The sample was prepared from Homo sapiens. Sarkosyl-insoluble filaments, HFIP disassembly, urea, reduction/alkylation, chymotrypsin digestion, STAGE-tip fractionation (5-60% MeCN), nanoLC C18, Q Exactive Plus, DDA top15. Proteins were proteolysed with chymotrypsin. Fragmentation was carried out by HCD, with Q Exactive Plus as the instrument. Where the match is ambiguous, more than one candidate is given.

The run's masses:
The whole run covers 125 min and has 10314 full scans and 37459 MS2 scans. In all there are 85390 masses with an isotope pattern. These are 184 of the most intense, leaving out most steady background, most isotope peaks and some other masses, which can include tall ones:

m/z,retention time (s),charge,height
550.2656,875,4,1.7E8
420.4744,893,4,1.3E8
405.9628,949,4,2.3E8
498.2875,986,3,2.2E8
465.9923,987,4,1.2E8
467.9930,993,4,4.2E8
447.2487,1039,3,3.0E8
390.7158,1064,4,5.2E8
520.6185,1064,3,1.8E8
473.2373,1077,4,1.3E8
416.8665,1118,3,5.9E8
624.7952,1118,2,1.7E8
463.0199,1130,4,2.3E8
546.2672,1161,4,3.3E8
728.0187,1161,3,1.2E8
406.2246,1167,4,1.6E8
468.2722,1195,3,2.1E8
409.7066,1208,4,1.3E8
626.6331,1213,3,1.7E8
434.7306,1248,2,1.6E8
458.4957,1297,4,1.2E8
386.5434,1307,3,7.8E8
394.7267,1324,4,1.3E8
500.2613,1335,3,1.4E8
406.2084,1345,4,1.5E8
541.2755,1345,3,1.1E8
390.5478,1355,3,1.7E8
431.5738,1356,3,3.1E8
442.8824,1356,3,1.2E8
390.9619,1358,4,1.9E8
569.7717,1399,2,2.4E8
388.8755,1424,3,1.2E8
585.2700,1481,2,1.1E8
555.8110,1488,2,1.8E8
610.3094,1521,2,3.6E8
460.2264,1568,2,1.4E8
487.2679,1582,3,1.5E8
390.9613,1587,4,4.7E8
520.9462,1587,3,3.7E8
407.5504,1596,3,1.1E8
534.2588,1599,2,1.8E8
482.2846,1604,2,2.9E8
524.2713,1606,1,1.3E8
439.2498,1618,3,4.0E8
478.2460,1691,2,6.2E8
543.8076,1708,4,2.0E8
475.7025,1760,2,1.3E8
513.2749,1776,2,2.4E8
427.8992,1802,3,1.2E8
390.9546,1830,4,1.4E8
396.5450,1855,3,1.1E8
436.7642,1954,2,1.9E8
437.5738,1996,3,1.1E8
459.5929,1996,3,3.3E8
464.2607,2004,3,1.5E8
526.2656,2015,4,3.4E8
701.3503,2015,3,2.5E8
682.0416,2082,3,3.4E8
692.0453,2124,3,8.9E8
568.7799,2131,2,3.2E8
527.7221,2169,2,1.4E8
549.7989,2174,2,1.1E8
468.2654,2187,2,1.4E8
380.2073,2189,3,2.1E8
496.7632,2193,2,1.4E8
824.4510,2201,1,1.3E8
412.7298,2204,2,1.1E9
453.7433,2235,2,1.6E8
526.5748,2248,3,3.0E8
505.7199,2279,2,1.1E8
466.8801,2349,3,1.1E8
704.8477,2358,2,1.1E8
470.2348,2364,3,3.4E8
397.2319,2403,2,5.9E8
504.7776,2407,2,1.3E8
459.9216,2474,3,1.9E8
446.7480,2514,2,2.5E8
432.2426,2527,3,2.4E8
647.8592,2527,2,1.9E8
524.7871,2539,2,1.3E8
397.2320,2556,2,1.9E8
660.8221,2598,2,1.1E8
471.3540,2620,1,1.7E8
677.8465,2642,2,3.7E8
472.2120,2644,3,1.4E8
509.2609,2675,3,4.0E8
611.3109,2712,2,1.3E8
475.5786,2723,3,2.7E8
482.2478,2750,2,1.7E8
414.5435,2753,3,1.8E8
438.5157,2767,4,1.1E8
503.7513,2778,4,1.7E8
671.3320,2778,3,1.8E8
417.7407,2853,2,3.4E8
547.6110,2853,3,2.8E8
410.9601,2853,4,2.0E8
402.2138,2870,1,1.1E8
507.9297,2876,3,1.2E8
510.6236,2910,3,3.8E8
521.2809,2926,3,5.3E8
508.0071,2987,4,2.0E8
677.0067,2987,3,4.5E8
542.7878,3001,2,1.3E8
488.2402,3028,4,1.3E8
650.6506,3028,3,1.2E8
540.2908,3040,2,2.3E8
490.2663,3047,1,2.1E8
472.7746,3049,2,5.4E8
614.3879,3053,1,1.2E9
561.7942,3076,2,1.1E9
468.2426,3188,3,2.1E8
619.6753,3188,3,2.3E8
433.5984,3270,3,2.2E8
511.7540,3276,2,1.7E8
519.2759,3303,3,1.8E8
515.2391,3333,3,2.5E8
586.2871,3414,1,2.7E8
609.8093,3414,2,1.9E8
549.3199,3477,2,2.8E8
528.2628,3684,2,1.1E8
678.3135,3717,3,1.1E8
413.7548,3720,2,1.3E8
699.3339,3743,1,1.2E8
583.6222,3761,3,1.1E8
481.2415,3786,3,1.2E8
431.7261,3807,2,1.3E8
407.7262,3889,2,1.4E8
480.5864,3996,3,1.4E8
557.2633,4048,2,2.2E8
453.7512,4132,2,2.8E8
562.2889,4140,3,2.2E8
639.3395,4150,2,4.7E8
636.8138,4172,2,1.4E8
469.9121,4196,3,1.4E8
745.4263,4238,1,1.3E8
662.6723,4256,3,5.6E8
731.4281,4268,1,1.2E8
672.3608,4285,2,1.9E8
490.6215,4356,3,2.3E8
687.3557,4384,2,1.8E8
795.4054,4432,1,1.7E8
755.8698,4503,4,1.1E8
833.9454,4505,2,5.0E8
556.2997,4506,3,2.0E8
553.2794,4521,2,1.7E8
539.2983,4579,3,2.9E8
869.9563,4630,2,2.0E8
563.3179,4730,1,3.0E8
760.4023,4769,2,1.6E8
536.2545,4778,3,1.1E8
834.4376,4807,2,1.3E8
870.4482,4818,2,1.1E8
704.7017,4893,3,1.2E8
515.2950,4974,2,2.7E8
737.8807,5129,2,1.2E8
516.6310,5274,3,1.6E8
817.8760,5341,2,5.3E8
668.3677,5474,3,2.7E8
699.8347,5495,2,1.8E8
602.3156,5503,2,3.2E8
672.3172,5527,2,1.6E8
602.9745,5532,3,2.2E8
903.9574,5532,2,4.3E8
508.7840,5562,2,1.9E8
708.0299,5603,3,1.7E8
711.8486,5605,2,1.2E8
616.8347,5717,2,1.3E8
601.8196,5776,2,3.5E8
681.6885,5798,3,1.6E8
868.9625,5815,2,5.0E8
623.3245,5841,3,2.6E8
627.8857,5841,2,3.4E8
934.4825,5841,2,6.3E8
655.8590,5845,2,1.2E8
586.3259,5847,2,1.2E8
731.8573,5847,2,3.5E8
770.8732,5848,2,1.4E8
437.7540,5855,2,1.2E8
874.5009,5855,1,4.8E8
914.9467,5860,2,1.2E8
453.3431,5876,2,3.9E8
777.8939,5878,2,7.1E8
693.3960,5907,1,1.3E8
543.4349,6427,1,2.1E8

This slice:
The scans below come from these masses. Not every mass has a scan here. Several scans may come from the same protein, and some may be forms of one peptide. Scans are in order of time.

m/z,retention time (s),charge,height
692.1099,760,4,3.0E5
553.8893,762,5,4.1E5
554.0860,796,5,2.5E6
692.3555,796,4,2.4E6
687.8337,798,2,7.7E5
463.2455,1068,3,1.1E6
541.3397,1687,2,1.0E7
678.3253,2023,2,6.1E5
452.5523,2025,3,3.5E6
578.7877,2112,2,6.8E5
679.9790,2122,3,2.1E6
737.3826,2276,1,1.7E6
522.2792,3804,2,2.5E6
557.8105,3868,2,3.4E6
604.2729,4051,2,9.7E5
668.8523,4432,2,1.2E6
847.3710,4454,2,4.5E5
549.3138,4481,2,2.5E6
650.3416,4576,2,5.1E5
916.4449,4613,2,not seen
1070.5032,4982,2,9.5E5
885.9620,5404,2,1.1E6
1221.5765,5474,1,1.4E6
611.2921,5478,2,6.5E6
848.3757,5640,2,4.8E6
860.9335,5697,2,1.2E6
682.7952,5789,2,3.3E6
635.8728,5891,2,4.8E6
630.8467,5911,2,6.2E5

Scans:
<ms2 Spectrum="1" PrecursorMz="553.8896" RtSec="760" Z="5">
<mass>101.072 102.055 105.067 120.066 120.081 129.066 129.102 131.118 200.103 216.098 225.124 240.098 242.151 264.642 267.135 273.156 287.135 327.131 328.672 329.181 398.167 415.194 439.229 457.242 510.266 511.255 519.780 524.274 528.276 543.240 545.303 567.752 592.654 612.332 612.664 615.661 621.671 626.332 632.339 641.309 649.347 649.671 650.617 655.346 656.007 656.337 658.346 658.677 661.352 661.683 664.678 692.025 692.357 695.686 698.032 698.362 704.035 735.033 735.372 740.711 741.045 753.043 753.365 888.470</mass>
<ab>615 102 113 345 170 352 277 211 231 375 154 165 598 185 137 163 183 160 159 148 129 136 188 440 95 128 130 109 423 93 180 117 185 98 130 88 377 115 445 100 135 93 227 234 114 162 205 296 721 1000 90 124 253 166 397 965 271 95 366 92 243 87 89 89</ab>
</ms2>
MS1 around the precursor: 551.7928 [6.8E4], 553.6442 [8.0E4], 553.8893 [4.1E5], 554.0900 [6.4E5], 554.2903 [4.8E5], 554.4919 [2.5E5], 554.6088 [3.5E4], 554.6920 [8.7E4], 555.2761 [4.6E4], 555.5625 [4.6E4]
Matched peaks:
  120.07 y1
  267.14 y2
  519.78 y9 2+
  632.34 y17 3+
  661.35 y18 3+
  704.04 y19 3+
  242.15 b2
  329.18 b3
  457.24 b4
  528.28 b5
  656.34 b6
  102.06 y1-H2O
  225.12 b2-NH3
  439.23 b4-H2O
  510.27 b5-H2O
  511.26 b5-NH3
  216.10 internal SGA
  287.14 internal SQA
  415.19 internal QSQA
  101.07 immonium Q
  120.08 immonium F
  661.68 y18 3+ isotope
Sequence: LQSQAQQSGAQQTKKDKDKKNASFT
Match probability: 0.90

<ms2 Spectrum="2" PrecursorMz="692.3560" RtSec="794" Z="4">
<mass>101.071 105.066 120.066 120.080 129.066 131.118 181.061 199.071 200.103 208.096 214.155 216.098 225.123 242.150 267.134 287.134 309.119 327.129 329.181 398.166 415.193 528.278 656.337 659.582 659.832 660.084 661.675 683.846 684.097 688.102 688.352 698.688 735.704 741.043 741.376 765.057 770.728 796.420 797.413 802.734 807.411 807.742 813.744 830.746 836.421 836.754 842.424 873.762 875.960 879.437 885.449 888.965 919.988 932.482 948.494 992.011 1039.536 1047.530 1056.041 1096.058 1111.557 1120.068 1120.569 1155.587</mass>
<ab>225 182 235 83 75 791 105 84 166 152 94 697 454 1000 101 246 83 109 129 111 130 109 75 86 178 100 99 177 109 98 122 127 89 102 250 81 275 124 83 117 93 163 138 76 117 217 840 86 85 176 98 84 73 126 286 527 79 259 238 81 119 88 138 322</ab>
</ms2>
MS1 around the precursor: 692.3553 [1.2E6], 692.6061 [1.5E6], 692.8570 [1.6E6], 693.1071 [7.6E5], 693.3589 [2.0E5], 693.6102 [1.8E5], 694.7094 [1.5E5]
Relative to scan 1, the neutral mass is about 0.98 Da heavier. Recurring here: scan 1's b2, b3, b5, b6, y1 and y2. Shifted by that mass, divided by the ion's charge: scan 1's y18 3+ to 661.68.
Matched peaks:
  120.07 y1
  267.13 y2
  796.42 y7
  1039.54 y9
  919.99 y16 2+
  948.49 y17 2+
  992.01 y18 2+
  661.68 y18 3+
  1056.04 y19 2+
  1120.07 y20 2+
  1155.59 y21 2+
  770.73 y21 3+
  842.42 y23 3+
  242.15 b2
  329.18 b3
  528.28 b5
  656.34 b6
  875.96 y15-NH3 2+
  1047.53 y19-NH3 2+
  1111.56 y20-NH3 2+
  225.12 b2-NH3
  214.16 a2
  688.10 p-NH3 4+
  129.07 internal GA
  200.10 internal QA
  216.10 internal QS
  287.13 internal SQA
  415.19 internal QSQA
  101.07 immonium Q
  120.08 immonium F
  688.35 p-NH3 4+ isotope
  1120.57 y20 2+ isotope
Sequence: LQSQAQQSGAQQTKKDKDKKN[+0.9840]ASFT
Match probability: 0.90

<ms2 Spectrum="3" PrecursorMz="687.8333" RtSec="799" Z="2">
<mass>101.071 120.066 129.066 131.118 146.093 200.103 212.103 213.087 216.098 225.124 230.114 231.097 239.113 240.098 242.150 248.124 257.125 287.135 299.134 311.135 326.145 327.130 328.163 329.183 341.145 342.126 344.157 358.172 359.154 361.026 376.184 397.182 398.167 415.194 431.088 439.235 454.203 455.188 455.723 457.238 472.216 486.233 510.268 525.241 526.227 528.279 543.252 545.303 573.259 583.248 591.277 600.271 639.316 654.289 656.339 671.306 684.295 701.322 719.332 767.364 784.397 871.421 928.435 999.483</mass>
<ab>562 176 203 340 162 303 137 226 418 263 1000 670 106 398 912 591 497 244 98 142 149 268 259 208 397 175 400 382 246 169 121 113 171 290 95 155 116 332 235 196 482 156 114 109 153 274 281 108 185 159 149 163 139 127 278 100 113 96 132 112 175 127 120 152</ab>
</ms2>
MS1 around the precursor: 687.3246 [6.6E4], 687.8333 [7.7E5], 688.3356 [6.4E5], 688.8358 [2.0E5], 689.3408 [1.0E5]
Against scan 1, this peptide measures about 1390.76 Da lighter. Shared peaks include that scan's b2, b3, b4, b5, b6 and y1.
Matched peaks:
  120.07 y1
  248.12 y2
  376.18 y3
  591.28 y6
  719.33 y7
  242.15 b2
  329.18 b3
  457.24 b4
  528.28 b5
  656.34 b6
  784.40 b7
  871.42 b8
  999.48 b10
  230.11 y2-H2O
  231.10 y2-NH3
  358.17 y3-H2O
  359.15 y3-NH3
  486.23 y5-H2O
  573.26 y6-H2O
  701.32 y7-H2O
  225.12 b2-NH3
  439.24 b4-H2O
  510.27 b5-H2O
  639.32 b6-NH3
  767.36 b7-NH3
  129.07 internal GA
  200.10 internal QA
  216.10 internal QS
  257.13 internal QQ
  287.14 internal SQA
  326.15 internal QSQ-H2O
  328.16 internal QAQ
  344.16 internal QSQ
  415.19 internal QSQA
  101.07 immonium Q
Sequence: LQSQAQQSGAQQT
Match probability: 0.99

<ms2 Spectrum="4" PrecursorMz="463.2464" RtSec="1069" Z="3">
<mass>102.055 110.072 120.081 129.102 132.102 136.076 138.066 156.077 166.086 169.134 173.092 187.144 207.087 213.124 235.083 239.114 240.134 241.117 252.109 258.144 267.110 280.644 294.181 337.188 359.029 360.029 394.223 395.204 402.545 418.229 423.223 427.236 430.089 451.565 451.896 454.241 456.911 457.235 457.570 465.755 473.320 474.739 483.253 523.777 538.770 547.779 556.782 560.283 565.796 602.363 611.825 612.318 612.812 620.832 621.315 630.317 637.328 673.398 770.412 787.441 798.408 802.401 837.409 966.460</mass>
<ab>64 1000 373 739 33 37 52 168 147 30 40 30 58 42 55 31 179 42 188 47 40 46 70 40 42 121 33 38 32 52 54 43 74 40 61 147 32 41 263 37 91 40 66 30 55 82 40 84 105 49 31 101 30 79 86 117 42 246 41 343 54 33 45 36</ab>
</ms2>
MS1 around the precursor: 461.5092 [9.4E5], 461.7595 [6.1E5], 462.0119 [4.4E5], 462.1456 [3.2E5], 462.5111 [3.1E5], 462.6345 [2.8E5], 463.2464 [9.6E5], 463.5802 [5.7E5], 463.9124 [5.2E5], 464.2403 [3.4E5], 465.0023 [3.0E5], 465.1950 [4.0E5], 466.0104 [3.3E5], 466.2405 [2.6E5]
Matched peaks:
  166.09 y1
  294.18 y2
  423.22 y3
  560.28 y4
  280.64 y4 2+
  337.19 y5 2+
  802.40 y6
  465.76 y7 2+
  565.80 y9 2+
  630.32 y10 2+
  258.14 b2
  483.25 b8 2+
  547.78 b9 2+
  611.83 b10 2+
  621.32 y10-H2O 2+
  240.13 b2-H2O
  241.12 b2-NH3
  474.74 b8-NH3 2+
  538.77 b9-H2O 2+
  457.57 p-NH3 3+
  239.11 internal HE-CO
  267.11 internal HE
  395.20 internal HEK
  102.06 immonium E
  110.07 immonium H
  120.08 immonium F
Sequence: KEAEKELHEKF
Match probability: 0.99

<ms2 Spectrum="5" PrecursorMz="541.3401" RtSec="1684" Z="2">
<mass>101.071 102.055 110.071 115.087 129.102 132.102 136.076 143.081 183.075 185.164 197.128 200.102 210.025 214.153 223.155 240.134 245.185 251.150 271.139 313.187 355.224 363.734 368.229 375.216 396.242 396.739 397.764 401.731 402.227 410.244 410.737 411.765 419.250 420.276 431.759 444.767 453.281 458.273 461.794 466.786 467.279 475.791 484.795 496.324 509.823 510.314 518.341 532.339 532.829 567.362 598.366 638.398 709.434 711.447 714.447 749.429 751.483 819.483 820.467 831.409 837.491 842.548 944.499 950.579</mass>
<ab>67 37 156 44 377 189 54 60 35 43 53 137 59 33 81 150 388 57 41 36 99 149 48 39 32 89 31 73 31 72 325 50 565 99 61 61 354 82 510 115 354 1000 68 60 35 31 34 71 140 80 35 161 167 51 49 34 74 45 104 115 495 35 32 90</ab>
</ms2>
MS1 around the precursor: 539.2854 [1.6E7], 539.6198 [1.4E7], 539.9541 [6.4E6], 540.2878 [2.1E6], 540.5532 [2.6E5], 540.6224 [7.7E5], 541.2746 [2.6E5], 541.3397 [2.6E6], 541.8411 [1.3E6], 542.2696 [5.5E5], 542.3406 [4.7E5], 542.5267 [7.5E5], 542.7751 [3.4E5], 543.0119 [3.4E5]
Matched peaks:
  132.10 y1
  245.19 y2
  714.45 y7
  842.55 y8
  240.13 b2
  368.23 b3
  496.32 b4
  567.36 b5
  638.40 b6
  709.43 b7
  355.22 b7 2+
  837.49 b8
  419.25 b8 2+
  950.58 b9
  475.79 b9 2+
  819.48 b8-H2O
  820.47 b8-NH3
  410.24 b8-H2O 2+
  410.74 b8-NH3 2+
  466.79 b9-H2O 2+
  467.28 b9-NH3 2+
  532.34 p-H2O 2+
  532.83 p-NH3 2+
  115.09 internal AA-CO
  143.08 internal AA
  200.10 internal AQ
  271.14 internal AAQ
  313.19 internal AQL
  101.07 immonium Q
Sequence: [-17.0265]-QKKKAAAQLL
Match probability: 0.99

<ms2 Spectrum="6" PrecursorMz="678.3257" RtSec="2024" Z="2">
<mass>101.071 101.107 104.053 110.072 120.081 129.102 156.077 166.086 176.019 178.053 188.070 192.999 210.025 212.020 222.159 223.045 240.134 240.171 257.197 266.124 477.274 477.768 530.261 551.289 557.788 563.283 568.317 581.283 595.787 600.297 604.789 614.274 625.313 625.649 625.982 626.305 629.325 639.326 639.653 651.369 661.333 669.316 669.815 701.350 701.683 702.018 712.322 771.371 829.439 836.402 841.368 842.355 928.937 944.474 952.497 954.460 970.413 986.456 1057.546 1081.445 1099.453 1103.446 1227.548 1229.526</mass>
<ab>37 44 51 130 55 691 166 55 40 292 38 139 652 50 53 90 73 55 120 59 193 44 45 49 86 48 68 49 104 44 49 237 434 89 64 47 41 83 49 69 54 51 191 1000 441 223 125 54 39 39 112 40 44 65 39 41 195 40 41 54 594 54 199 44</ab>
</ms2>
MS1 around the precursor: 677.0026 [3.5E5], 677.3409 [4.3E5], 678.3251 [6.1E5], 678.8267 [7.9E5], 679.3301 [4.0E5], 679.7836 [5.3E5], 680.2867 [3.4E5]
Matched peaks:
  166.09 y1
  581.28 y4
  712.32 y5
  841.37 y6
  970.41 y7
  1099.45 y8
  1227.55 y9
  614.27 y9 2+
  257.20 b2
  530.26 b8 2+
  595.79 b9 2+
  1081.45 y8-H2O
  240.17 b2-NH3
  626.31 b5-H2O
  101.11 a1
  669.32 p-H2O 2+
  669.82 p-NH3 2+
  101.07 immonium Q
  104.05 immonium M
  120.08 immonium F
Sequence: KKEEEMRQMF
Match probability: 0.99

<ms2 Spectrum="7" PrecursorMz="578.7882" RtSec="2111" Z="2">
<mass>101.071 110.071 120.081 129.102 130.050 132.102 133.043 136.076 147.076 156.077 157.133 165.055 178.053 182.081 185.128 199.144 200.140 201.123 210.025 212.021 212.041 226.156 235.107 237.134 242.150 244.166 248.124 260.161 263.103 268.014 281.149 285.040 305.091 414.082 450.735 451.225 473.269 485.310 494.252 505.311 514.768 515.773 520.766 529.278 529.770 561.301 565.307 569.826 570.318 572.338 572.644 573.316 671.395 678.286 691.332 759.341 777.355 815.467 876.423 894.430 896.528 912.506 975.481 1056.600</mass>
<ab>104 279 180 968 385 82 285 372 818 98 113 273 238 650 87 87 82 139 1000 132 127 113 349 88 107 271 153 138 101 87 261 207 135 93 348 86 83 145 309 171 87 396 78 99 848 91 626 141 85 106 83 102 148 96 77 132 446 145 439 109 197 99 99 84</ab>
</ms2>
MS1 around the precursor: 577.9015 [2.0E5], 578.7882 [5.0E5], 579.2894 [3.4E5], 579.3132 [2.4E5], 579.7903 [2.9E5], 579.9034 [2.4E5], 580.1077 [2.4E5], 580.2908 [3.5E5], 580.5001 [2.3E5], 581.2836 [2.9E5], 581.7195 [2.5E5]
Matched peaks:
  182.08 y1
  281.15 y2
  305.09 b3
  678.29 b7
  777.36 b8
  876.42 b9
  759.34 b8-H2O
  133.04 immonium C(cam)
  136.08 immonium Y
Sequence: SGC[+57.0215]STGKVVVY
Match probability: 0.95

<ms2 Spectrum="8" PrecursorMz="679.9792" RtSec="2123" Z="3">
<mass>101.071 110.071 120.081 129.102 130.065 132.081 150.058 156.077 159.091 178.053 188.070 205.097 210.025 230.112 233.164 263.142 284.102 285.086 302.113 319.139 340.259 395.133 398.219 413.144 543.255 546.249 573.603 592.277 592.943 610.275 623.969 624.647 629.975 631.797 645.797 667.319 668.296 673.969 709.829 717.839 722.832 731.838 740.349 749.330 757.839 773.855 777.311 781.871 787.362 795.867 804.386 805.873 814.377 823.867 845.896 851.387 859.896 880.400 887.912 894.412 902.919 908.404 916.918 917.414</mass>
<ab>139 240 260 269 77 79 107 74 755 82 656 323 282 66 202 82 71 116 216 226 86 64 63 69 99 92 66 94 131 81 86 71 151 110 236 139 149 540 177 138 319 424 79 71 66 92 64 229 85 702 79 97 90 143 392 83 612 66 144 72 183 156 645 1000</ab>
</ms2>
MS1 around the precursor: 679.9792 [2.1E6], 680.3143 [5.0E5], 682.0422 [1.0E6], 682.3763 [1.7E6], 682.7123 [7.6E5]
Matched peaks:
  205.10 y1
  319.14 y2
  546.25 b10 2+
  610.28 b11 2+
  645.80 b12 2+
  731.84 b14 2+
  795.87 b15 2+
  859.90 b16 2+
  916.92 b17 2+
  302.11 y2-NH3
  543.26 y9-NH3 2+
  722.83 b14-H2O 2+
  851.39 b16-NH3 2+
  908.40 b17-NH3 2+
  673.97 p-NH3 3+
  230.11 internal TQ
  101.07 immonium Q
  159.09 immonium W
  917.41 b17 2+ isotope
Sequence: SSREGMEASRQAATQQNW via the M+1 peak
Match probability: 0.90

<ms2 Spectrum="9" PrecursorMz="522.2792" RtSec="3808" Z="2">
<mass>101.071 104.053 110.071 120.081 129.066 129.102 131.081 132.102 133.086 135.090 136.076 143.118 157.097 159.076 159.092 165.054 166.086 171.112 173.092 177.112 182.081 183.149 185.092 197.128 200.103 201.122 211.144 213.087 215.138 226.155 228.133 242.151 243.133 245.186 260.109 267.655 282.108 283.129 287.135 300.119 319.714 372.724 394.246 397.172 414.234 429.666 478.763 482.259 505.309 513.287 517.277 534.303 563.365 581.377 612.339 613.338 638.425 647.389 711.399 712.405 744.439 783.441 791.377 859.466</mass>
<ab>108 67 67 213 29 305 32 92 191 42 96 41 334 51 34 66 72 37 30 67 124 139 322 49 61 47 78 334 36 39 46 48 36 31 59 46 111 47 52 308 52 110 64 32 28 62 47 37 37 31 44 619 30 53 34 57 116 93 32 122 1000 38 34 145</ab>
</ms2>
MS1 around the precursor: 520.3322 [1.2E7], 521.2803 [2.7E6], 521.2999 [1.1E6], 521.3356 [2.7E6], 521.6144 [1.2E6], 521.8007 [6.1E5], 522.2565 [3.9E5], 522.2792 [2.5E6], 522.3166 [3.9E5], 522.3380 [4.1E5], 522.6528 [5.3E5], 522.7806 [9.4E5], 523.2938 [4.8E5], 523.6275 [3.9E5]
Matched peaks:
  182.08 y1
  534.30 y4
  267.66 y4 2+
  647.39 y5
  744.44 y6
  372.72 y6 2+
  859.47 y7
  478.76 y8 2+
  185.09 b2
  300.12 b3
  397.17 b4
  517.28 y4-NH3
  282.11 b3-H2O
  157.10 a2
  183.15 internal PL-CO
  197.13 internal PV
  211.14 internal PL
  213.09 internal PD
  563.37 internal PLPVR
  136.08 immonium Y
Sequence: SPDPLPVRY
Match probability: 0.99

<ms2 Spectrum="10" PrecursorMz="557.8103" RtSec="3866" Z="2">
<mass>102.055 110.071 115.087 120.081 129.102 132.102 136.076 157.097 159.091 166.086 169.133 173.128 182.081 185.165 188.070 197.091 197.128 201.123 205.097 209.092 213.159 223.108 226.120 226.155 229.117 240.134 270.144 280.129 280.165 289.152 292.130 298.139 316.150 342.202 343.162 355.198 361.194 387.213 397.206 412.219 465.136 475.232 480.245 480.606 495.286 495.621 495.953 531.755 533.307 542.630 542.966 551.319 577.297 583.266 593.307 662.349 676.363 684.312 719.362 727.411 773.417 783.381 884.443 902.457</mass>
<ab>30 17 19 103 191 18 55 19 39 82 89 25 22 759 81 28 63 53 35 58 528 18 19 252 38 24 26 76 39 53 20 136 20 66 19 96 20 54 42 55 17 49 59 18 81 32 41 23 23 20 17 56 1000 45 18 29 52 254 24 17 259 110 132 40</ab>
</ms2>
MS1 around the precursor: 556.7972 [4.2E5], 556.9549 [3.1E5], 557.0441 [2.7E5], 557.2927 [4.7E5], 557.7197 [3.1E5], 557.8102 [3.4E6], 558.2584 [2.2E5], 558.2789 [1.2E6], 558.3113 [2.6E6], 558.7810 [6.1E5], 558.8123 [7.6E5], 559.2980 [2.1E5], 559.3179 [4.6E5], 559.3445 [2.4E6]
Matched peaks:
  166.09 y1
  223.11 y2
  480.25 y4
  577.30 y5
  289.15 y5 2+
  676.36 y6
  773.42 y7
  387.21 y7 2+
  902.46 y8
  213.16 b2
  342.20 b3
  205.10 y2-H2O
  884.44 y8-H2O
  185.17 a2
  169.13 internal PV-CO
  197.13 internal PV
  201.12 internal VE-CO
  226.16 internal PK
  229.12 internal VE
  355.20 internal PKE
  412.22 internal PKEG
  551.32 internal PVPKE
  102.06 immonium E
  120.08 immonium F
Sequence: LVEPVPKEGF
Match probability: 0.99

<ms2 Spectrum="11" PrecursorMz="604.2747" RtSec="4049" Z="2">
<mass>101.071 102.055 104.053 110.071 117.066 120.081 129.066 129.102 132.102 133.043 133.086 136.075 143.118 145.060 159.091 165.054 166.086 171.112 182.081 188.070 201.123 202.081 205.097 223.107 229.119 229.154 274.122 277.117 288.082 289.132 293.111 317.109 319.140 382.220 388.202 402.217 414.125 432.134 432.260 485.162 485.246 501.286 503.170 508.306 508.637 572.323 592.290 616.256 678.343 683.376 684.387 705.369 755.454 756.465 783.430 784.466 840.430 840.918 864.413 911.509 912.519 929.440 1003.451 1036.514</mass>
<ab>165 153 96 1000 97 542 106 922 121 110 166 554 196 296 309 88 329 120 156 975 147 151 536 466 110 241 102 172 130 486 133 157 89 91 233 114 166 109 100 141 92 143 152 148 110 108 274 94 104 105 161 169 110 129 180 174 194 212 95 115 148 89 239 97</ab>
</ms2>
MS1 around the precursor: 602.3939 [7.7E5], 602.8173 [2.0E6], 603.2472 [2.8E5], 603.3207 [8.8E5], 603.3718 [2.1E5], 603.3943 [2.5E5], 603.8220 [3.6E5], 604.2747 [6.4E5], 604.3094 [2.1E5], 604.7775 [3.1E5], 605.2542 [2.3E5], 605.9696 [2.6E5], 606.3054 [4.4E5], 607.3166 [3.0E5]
Matched peaks:
  205.10 y1
  432.26 y3
  592.29 y4
  705.37 y5
  145.06 b2
  202.08 b3
  317.11 b4
  432.13 b5
  503.17 b6
  616.26 b7
  1003.45 b10
  414.13 b5-H2O
  485.16 b6-H2O
  117.07 a2
  288.08 internal GDD
  388.20 internal C[+57.0215]KV
  402.22 internal IC[+57.0215]K
  501.29 internal IC[+57.0215]KV
  133.04 immonium C(cam)
  159.09 immonium W
Sequence: SGGDDAIC[+57.0215]KVW
Match probability: 0.99

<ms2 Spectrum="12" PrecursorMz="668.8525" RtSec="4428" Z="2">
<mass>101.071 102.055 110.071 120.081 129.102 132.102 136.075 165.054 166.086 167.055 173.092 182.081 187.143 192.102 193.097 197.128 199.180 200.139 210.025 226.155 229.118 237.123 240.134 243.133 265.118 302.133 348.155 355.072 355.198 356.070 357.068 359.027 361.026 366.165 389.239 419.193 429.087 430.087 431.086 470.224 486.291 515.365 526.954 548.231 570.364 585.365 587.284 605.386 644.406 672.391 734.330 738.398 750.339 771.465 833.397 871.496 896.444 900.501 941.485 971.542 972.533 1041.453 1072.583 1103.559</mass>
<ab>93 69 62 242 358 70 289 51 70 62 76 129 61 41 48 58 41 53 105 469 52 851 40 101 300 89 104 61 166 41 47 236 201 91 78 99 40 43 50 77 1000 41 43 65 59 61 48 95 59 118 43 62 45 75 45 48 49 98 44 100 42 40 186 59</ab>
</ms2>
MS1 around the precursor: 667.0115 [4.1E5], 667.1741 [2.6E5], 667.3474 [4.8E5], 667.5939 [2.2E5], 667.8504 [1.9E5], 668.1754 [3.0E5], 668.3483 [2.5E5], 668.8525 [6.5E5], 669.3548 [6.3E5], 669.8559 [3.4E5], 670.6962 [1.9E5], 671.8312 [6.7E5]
Matched peaks:
  132.10 y1
  389.24 y3
  486.29 y4
  585.37 y5
  672.39 y6
  771.47 y7
  900.50 y8
  971.54 y9
  1072.58 y10
  265.12 b2
  366.17 b3
  243.13 y2-H2O
  348.16 b3-H2O
  419.19 b4-H2O
  548.23 b5-H2O
  734.33 b7-H2O
  833.40 b8-H2O
  237.12 a2
  173.09 internal TA
  197.13 internal VP
  226.16 internal PK
  229.12 internal EV
  302.13 internal TAE
  355.20 internal PKE
  102.06 immonium E
  136.08 immonium Y
Sequence: TYTAEVSVPKEL
Match probability: 0.99

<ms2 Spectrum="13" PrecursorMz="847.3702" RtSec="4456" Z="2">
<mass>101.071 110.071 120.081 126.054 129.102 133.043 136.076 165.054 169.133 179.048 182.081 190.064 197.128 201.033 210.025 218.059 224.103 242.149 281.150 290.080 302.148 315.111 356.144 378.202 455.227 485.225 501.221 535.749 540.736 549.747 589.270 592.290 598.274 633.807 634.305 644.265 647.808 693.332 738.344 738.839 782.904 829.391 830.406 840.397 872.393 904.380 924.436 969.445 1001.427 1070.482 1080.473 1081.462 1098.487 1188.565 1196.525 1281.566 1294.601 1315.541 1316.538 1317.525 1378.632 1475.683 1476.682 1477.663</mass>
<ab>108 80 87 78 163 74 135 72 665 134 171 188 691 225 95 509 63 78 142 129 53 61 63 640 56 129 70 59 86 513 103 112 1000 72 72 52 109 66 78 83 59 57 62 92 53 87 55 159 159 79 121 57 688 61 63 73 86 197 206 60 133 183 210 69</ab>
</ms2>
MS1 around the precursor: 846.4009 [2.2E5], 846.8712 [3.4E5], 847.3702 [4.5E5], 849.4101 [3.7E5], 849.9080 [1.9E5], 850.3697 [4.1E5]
Matched peaks:
  182.08 y1
  281.15 y2
  378.20 y3
  1281.57 y10
  1378.63 y11
  1475.68 y12
  738.34 y12 2+
  218.06 b2
  315.11 b3
  1315.54 b11
  190.06 a2
  356.14 internal EEP
  455.23 internal PPPY
  592.29 internal PPPYH
  693.33 internal PPPYHT
  110.07 immonium H
  120.08 immonium F
  133.04 immonium C(cam)
  136.08 immonium Y
  738.84 y12 2+ isotope
  1316.54 b11 isotope
  1476.68 y12 isotope
Sequence: GC[+57.0215]PPPYHTFEEPVY via the M+1 peak
Match probability: 0.90

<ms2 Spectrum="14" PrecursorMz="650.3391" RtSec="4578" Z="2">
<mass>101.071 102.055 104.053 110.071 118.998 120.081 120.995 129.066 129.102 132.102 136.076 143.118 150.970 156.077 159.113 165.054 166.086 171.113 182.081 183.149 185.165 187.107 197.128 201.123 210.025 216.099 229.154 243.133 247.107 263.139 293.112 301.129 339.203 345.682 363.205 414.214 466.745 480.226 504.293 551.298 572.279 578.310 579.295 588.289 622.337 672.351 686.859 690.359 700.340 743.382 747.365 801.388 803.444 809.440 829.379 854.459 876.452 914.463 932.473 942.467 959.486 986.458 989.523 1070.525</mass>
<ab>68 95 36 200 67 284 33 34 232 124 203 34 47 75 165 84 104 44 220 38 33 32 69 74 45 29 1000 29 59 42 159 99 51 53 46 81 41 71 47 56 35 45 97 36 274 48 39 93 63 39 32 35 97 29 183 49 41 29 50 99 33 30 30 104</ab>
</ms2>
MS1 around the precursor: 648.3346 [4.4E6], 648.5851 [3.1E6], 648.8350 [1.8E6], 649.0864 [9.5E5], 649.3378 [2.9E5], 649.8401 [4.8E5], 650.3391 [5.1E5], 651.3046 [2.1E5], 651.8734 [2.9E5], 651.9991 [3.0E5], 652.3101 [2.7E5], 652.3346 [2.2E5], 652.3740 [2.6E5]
Matched peaks:
  132.10 y1
  229.15 y2
  301.13 b2
  414.21 b3
  572.28 b5
  700.34 b6
  829.38 b7
  942.47 b8
  1070.53 b9
  339.20 y3-H2O
  801.39 a7
  101.07 immonium Q
  102.06 immonium E
  110.07 immonium H
  136.08 immonium Y
Sequence: YHLSAQEIQPL via the M+1 peak
Match probability: 0.99

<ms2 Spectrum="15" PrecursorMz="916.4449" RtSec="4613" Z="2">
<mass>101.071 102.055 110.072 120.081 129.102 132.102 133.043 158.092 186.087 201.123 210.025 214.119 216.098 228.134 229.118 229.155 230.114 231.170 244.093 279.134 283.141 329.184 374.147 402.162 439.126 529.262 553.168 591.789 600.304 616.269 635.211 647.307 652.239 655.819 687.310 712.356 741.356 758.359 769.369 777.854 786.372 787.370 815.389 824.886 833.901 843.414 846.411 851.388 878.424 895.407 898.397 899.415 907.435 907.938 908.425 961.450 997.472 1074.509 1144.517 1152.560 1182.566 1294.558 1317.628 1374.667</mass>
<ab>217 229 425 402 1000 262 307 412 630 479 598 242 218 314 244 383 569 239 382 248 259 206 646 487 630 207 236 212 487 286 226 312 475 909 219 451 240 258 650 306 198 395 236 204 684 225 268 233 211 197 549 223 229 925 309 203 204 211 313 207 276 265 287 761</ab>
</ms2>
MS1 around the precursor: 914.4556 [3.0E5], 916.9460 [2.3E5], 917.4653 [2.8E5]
Matched peaks:
  787.37 y6
  961.45 y8
  1074.51 y9
  1317.63 y11
  186.09 b2
  402.16 b4
  758.36 b7
  1182.57 b11
  591.79 b11 2+
  655.82 b12 2+
  712.36 b13 2+
  769.37 b14 2+
  833.90 b15 2+
  815.39 y14-NH3 2+
  647.31 b12-NH3 2+
  824.89 b15-H2O 2+
  158.09 a2
  907.44 p-H2O 2+
  907.94 p-NH3 2+
  101.07 immonium Q
  102.06 immonium E
  110.07 immonium H
  120.08 immonium F
Sequence: NATDLKDLSSHQLNEF
Match probability: 0.99

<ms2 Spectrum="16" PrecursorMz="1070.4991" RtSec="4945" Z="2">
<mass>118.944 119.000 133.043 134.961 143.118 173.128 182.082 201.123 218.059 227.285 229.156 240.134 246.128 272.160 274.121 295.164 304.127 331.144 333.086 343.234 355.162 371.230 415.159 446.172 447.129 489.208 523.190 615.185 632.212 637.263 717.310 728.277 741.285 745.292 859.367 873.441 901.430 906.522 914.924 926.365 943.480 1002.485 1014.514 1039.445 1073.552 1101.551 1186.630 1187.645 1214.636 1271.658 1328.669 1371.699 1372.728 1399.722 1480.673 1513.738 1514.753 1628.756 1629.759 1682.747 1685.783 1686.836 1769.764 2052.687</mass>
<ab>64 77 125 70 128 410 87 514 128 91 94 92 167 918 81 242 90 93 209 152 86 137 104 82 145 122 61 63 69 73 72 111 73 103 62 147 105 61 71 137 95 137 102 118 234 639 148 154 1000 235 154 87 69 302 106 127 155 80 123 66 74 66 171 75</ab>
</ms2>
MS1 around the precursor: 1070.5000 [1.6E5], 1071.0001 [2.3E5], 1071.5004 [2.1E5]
Matched peaks:
  182.08 y1
  295.16 y2
  741.29 y6
  926.37 y9
  1039.45 y10
  1480.67 y14
  1682.75 y16
  1769.76 y17
  201.12 b2
  272.16 b3
  371.23 b4
  873.44 b9
  1002.49 b10
  1101.55 b11
  1214.64 b12
  1271.66 b13
  1328.67 b14
  1399.72 b15
  1513.74 b16
  1628.76 b17
  1685.78 b18
  914.92 b19-NH3 2+
  173.13 a2
  343.23 a4
  1073.55 a11
  218.06 internal GC[+57.0215]
  246.13 internal C[+57.0215]L-CO
  274.12 internal C[+57.0215]L
  331.14 internal GC[+57.0215]L
  333.09 internal DGC[+57.0215]
  446.17 internal DGC[+57.0215]L
  447.13 internal NDGC[+57.0215]
  133.04 immonium C(cam)
  1514.75 b16 isotope
  1629.76 b17 isotope
Sequence: SIAVSSDGREVLGGANDGC[+57.0215]LY
Match probability: 0.99

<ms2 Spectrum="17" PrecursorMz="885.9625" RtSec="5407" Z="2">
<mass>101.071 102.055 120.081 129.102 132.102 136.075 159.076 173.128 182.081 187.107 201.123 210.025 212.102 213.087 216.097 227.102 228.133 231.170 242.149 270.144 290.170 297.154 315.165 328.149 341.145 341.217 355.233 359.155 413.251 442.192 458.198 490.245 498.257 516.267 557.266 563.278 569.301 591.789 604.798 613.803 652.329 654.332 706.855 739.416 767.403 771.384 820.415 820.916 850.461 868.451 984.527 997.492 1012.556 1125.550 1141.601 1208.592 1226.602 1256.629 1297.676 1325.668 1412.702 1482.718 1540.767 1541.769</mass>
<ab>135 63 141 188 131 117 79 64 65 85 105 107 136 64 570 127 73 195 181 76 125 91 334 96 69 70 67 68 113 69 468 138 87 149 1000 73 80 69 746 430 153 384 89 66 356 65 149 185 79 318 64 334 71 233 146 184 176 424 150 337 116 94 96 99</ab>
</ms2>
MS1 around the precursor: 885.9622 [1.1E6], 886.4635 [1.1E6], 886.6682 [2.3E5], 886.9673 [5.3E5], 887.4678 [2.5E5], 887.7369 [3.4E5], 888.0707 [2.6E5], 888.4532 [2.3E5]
Matched peaks:
  132.10 y1
  231.17 y2
  458.20 b4
  557.27 b5
  767.40 b7
  868.45 b8
  997.49 b9
  1125.55 b10
  563.28 b10 2+
  1226.60 b11
  613.80 b11 2+
  1325.67 b12
  1412.70 b13
  706.86 b13 2+
  1540.77 b14
  820.42 b15 2+
  341.22 y3-H2O
  490.25 b9-H2O 2+
  1208.59 b11-H2O
  604.80 b11-H2O 2+
  1297.68 a12
  173.13 internal TV-CO
  187.11 internal VS
  201.12 internal TV
  216.10 internal SQ
  228.13 internal QV
  297.15 internal VSQ-H2O
  315.17 internal VSQ
  341.15 internal TEQ-H2O
  359.16 internal TEQ
  101.07 immonium Q
  102.06 immonium E
  820.92 b15 2+ isotope
  1541.77 b14 isotope
Sequence: RGEDVPLTEQTVSQVL
Match probability: 0.99
Likely co-fragmented peptide: LQLLERC[+57.0215]VEDPETGL, 2+, precursor 886.45. Ions: b2 242.15, y3 290.17, b3 355.23, y5 516.27, b8 1012.56, b9 1141.60, b10 1256.63, b12 1482.72

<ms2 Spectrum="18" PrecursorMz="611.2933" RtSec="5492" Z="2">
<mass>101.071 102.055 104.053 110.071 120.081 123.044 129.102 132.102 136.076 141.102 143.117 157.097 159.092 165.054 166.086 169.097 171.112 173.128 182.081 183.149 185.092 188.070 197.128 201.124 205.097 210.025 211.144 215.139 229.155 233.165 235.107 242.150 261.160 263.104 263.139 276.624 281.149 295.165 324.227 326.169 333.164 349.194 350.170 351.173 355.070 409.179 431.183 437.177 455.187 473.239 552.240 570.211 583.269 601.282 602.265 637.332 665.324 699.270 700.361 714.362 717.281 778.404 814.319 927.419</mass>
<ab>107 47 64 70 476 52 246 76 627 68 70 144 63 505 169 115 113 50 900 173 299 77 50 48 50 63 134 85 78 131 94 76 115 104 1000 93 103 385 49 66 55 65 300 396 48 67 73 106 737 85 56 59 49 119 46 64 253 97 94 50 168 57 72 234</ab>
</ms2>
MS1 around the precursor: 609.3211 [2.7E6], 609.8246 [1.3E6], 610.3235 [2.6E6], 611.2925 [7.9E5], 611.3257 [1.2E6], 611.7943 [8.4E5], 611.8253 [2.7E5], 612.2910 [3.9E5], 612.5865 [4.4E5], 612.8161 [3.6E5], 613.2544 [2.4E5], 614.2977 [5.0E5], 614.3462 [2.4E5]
Matched peaks:
  182.08 y1
  295.17 y2
  263.10 b2
  717.28 b8
  927.42 b10
  699.27 b8-H2O
  235.11 a2
  324.23 internal PIL
  326.17 internal DPI
  455.19 internal PAGGGD
  120.08 immonium F
  136.08 immonium Y
Sequence: FDPAGGGDPILY
Match probability: 0.90

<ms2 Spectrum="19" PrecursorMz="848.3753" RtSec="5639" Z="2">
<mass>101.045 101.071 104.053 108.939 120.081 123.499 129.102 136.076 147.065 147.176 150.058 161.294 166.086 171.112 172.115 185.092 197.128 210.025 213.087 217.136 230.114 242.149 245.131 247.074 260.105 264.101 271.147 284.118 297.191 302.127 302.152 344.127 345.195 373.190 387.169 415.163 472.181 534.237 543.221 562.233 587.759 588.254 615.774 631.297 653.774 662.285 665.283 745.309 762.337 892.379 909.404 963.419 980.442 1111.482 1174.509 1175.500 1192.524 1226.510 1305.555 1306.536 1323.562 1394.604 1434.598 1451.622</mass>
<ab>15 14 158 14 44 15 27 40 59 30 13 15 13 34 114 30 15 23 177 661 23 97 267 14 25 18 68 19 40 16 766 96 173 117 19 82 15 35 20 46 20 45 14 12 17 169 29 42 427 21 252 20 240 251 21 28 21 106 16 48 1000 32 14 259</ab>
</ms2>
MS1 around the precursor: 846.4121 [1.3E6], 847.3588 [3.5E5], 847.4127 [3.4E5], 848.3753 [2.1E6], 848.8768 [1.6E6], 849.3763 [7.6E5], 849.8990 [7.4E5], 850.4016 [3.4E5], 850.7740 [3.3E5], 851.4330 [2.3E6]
Matched peaks:
  150.06 y1
  264.10 y2
  665.28 y5
  762.34 y6
  909.40 y7
  980.44 y8
  1111.48 y9
  1226.51 y10
  1323.56 y11
  662.29 y11 2+
  1394.60 y12
  1451.62 y13
  245.13 b2
  302.15 b3
  373.19 b4
  247.07 y2-NH3
  745.31 y6-NH3
  892.38 y7-NH3
  963.42 y8-NH3
  1305.56 y11-H2O
  1306.54 y11-NH3
  653.77 y11-NH3 2+
  1434.60 y13-NH3
  217.14 a2
  345.20 a4
  171.11 internal IG
  185.09 internal PD-CO
  213.09 internal PD
  242.15 internal IGA
  344.13 internal PDM
  415.16 internal APDM
  562.23 internal PDMAF
  104.05 immonium M
  120.08 immonium F
Sequence: MIGAPDMAFPRMNNM
Match probability: 0.99

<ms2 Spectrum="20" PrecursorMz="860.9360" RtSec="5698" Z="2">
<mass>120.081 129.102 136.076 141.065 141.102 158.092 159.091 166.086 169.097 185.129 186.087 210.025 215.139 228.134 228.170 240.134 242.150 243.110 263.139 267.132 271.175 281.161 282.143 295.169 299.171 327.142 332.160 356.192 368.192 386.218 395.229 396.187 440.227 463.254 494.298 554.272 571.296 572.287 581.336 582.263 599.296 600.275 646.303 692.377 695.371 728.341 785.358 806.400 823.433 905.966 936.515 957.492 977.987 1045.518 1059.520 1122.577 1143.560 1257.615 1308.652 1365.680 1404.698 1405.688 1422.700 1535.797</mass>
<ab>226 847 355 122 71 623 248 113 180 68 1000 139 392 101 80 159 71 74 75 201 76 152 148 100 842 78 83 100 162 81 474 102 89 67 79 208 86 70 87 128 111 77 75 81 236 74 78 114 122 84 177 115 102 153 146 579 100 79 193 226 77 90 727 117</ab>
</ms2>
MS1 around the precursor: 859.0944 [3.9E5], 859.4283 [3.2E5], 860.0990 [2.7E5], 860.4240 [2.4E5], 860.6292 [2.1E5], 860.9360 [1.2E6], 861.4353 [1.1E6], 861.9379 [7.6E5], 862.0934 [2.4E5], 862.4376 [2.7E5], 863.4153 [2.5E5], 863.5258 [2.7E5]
Matched peaks:
  166.09 y1
  267.13 y2
  395.23 y3
  494.30 y4
  581.34 y5
  695.37 y6
  823.43 y7
  936.52 y8
  1122.58 y10
  1308.65 y11
  1365.68 y12
  1422.70 y13
  1535.80 y14
  186.09 b2
  299.17 b3
  356.19 b4
  599.30 b6
  785.36 b8
  806.40 y7-NH3
  1404.70 y13-H2O
  1405.69 y13-NH3
  281.16 b3-H2O
  282.14 b3-NH3
  396.19 b5-NH3
  582.26 b6-NH3
  158.09 a2
  271.18 a3
  571.30 a6
  185.13 internal AL
  228.13 internal LGG
  228.17 internal VK
  242.15 internal LQ
  243.11 internal QN
  120.08 immonium F
  159.09 immonium W
Sequence: NALGGWGELQNSVKTF
Match probability: 0.99

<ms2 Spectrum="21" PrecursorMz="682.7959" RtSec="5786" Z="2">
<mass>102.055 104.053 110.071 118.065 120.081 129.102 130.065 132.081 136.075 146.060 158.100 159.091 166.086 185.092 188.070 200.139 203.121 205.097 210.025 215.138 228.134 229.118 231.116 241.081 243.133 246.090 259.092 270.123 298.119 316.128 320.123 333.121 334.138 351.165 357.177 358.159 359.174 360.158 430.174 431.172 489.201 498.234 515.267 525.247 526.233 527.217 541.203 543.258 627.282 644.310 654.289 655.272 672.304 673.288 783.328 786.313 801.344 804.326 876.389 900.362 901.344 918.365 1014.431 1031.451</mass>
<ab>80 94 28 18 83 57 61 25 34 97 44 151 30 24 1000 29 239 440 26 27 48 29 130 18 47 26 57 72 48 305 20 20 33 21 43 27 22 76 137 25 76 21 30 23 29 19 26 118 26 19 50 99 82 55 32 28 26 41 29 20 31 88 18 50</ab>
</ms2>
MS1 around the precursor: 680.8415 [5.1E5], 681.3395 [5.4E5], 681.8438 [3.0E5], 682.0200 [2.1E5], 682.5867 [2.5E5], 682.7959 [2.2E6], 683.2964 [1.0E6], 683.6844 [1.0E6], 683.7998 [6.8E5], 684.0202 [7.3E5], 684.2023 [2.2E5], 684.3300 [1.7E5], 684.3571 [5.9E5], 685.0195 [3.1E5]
Matched peaks:
  205.10 y1
  334.14 y2
  876.39 y7
  231.12 b2
  360.16 b3
  489.20 b4
  673.29 b6
  804.33 b7
  918.37 b8
  1031.45 b9
  316.13 y2-H2O
  543.26 y4-H2O
  655.27 b6-H2O
  786.31 b7-H2O
  900.36 b8-H2O
  901.34 b8-NH3
  1014.43 b9-NH3
  203.12 a2
  185.09 internal PS
  200.14 internal NL-CO
  215.14 internal LE-CO
  228.13 internal NL
  229.12 internal VE
  241.08 internal EE-H2O
  243.13 internal LE
  246.09 internal MN
  259.09 internal EE
  333.12 internal SMN
  357.18 internal NLE
  358.16 internal VEE
  359.17 internal MNL
  430.17 internal PSMN
  672.30 internal PSMNLE
  102.06 immonium E
  104.05 immonium M
  159.09 immonium W
Sequence: MVEEPSMNLEW
Match probability: 0.99

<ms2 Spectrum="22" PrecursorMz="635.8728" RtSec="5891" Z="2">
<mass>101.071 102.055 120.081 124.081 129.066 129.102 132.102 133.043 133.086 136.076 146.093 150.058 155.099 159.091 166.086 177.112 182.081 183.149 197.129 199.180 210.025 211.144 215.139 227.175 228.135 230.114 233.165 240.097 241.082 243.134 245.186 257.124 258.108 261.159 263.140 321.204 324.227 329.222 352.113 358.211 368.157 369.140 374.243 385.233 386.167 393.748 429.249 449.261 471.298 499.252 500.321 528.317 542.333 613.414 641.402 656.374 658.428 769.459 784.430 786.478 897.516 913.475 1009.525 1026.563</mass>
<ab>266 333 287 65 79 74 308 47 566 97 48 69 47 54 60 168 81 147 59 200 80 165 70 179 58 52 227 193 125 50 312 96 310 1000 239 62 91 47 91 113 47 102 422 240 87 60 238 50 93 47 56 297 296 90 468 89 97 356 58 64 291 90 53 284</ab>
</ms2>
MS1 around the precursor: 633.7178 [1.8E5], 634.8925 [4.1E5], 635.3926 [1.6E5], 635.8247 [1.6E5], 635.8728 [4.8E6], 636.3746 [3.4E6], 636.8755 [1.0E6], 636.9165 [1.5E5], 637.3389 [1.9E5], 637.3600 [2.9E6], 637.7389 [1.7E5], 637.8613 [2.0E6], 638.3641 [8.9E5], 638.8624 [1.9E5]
Matched peaks:
  132.10 y1
  245.19 y2
  211.14 b2
  324.23 b3
  471.30 b4
  542.33 b5
  641.40 b6
  769.46 b7
  897.52 b8
  1026.56 b9
  227.18 y2-H2O
  1009.53 b9-NH3
  183.15 a2
  358.21 internal PIF
  368.16 internal QQE-H2O
  386.17 internal QQE
  429.25 internal PIFA
  499.25 internal QQEL
  528.32 internal PIFAV
  656.37 internal PIFAVQ
  101.07 immonium Q
  102.06 immonium E
  120.08 immonium F
Sequence: LPIFAVQQELL
Match probability: 0.99

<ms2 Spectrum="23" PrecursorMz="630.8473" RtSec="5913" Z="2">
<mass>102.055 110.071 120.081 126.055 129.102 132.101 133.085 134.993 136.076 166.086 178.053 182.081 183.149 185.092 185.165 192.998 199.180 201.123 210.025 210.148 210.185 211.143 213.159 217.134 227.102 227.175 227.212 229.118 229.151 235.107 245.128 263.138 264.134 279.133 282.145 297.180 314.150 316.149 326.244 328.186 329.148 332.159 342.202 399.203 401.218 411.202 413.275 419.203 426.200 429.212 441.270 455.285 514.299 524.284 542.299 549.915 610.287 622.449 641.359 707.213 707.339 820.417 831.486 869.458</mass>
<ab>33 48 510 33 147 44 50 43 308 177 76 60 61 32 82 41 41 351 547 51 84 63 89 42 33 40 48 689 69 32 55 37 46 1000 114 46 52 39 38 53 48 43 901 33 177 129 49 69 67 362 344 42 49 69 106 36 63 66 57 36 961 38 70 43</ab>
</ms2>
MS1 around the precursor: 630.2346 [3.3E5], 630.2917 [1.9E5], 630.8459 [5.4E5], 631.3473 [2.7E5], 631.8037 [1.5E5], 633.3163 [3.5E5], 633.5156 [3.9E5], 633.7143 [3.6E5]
Matched peaks:
  182.08 y1
  279.13 y2
  426.20 y3
  610.29 y5
  707.34 y6
  820.42 y7
  229.12 b2
  342.20 b3
  441.27 b4
  201.12 a2
  413.28 a4
  183.15 internal LP-CO
  185.09 internal PS
  185.17 internal LV-CO
  199.18 internal LL-CO
  211.14 internal LP
  213.16 internal LV
  217.13 internal FP-CO
  227.18 internal LL
  235.11 internal SF
  245.13 internal FP
  264.13 internal PPS-H2O
  282.15 internal PPS
  314.15 internal PSF-H2O
  326.24 internal LLV
  332.16 internal PSF
  429.21 internal PPSF
  120.08 immonium F
  136.08 immonium Y
Sequence: DLLVLPPSFPY
Match probability: 0.99

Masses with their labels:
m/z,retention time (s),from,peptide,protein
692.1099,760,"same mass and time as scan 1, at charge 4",LQSQAQQSGAQQTKKDKDKKNASFT,SEPTIN11
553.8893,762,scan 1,LQSQAQQSGAQQTKKDKDKKNASFT,SEPTIN11
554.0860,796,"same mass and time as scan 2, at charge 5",LQSQAQQSGAQQTKKDKDKKN[+0.9840]ASFT,SEPTIN11
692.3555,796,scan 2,LQSQAQQSGAQQTKKDKDKKN[+0.9840]ASFT,SEPTIN11
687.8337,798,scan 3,LQSQAQQSGAQQT,SEPTIN11
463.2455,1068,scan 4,KEAEKELHEKF,SEPTIN11 (or a close relative)
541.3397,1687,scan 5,[-17.0265]-QKKKAAAQLL,SEPTIN11
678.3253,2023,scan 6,KKEEEMRQMF,SEPTIN11 (or a close relative)
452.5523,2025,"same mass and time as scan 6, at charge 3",KKEEEMRQMF,SEPTIN11 (or a close relative)
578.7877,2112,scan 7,SGC[+57.0215]STGKVVVY,DCAF11
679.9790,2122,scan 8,SSREGMEASRQAATQQNW via the M+1 peak,DCAF11
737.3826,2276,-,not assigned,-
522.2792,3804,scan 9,SPDPLPVRY,ENGASE
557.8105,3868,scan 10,LVEPVPKEGF,ENGASE
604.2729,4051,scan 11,SGGDDAIC[+57.0215]KVW,DCAF11
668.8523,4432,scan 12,TYTAEVSVPKEL,LTA4H
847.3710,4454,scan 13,GC[+57.0215]PPPYHTFEEPVY via the M+1 peak,MT-CO1
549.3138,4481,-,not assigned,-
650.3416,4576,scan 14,YHLSAQEIQPL via the M+1 peak,ENGASE
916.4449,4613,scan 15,NATDLKDLSSHQLNEF,LTA4H
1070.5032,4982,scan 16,SIAVSSDGREVLGGANDGC[+57.0215]LY,DCAF11
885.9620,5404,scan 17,RGEDVPLTEQTVSQVL,COPZ1
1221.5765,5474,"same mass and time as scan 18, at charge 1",FDPAGGGDPILY,MT-CO1
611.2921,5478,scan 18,FDPAGGGDPILY,MT-CO1
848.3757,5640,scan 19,MIGAPDMAFPRMNNM,MT-CO1
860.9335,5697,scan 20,NALGGWGELQNSVKTF,LTA4H
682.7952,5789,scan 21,MVEEPSMNLEW,MT-CO1
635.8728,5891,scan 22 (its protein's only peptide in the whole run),LPIFAVQQELL,DHX38 (rests on one peptide)
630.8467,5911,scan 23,DLLVLPPSFPY,LTA4H

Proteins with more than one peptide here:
- Scans 1, 2, 3, 4, 5 and 6: 5 peptides of Septin-11 (SEPTIN11, Q9NVA2). These scans cover residues 336-345, 357-367 and 396-429 of its 429 residues. 2 of the peptides could also come from a close relative.
- Scans 7, 8, 11 and 16: 4 peptides of DDB1- and CUL4-associated factor 11 (DCAF11, Q8TEB1). These scans cover residues 270-290, 325-335, 388-405 and 458-468 of its 546 residues.
- Scans 9, 10 and 14: 3 peptides of Cytosolic endo-beta-N-acetylglucosaminidase (ENGASE, Q8NFI3). These scans cover residues 66-74, 425-435 and 716-725 of its 743 residues.
- Scans 12, 15, 20 and 23: 4 peptides of Leukotriene A-4 hydrolase (LTA4H, P09960). These scans cover residues 156-167, 258-268, 342-357 and 488-503 of its 611 residues.
- Scans 13, 18, 19 and 21: 4 peptides of Cytochrome c oxidase subunit 1 (MT-CO1, P00395). These scans cover residues 86-100, 220-231, 484-494 and 497-510 of its 513 residues.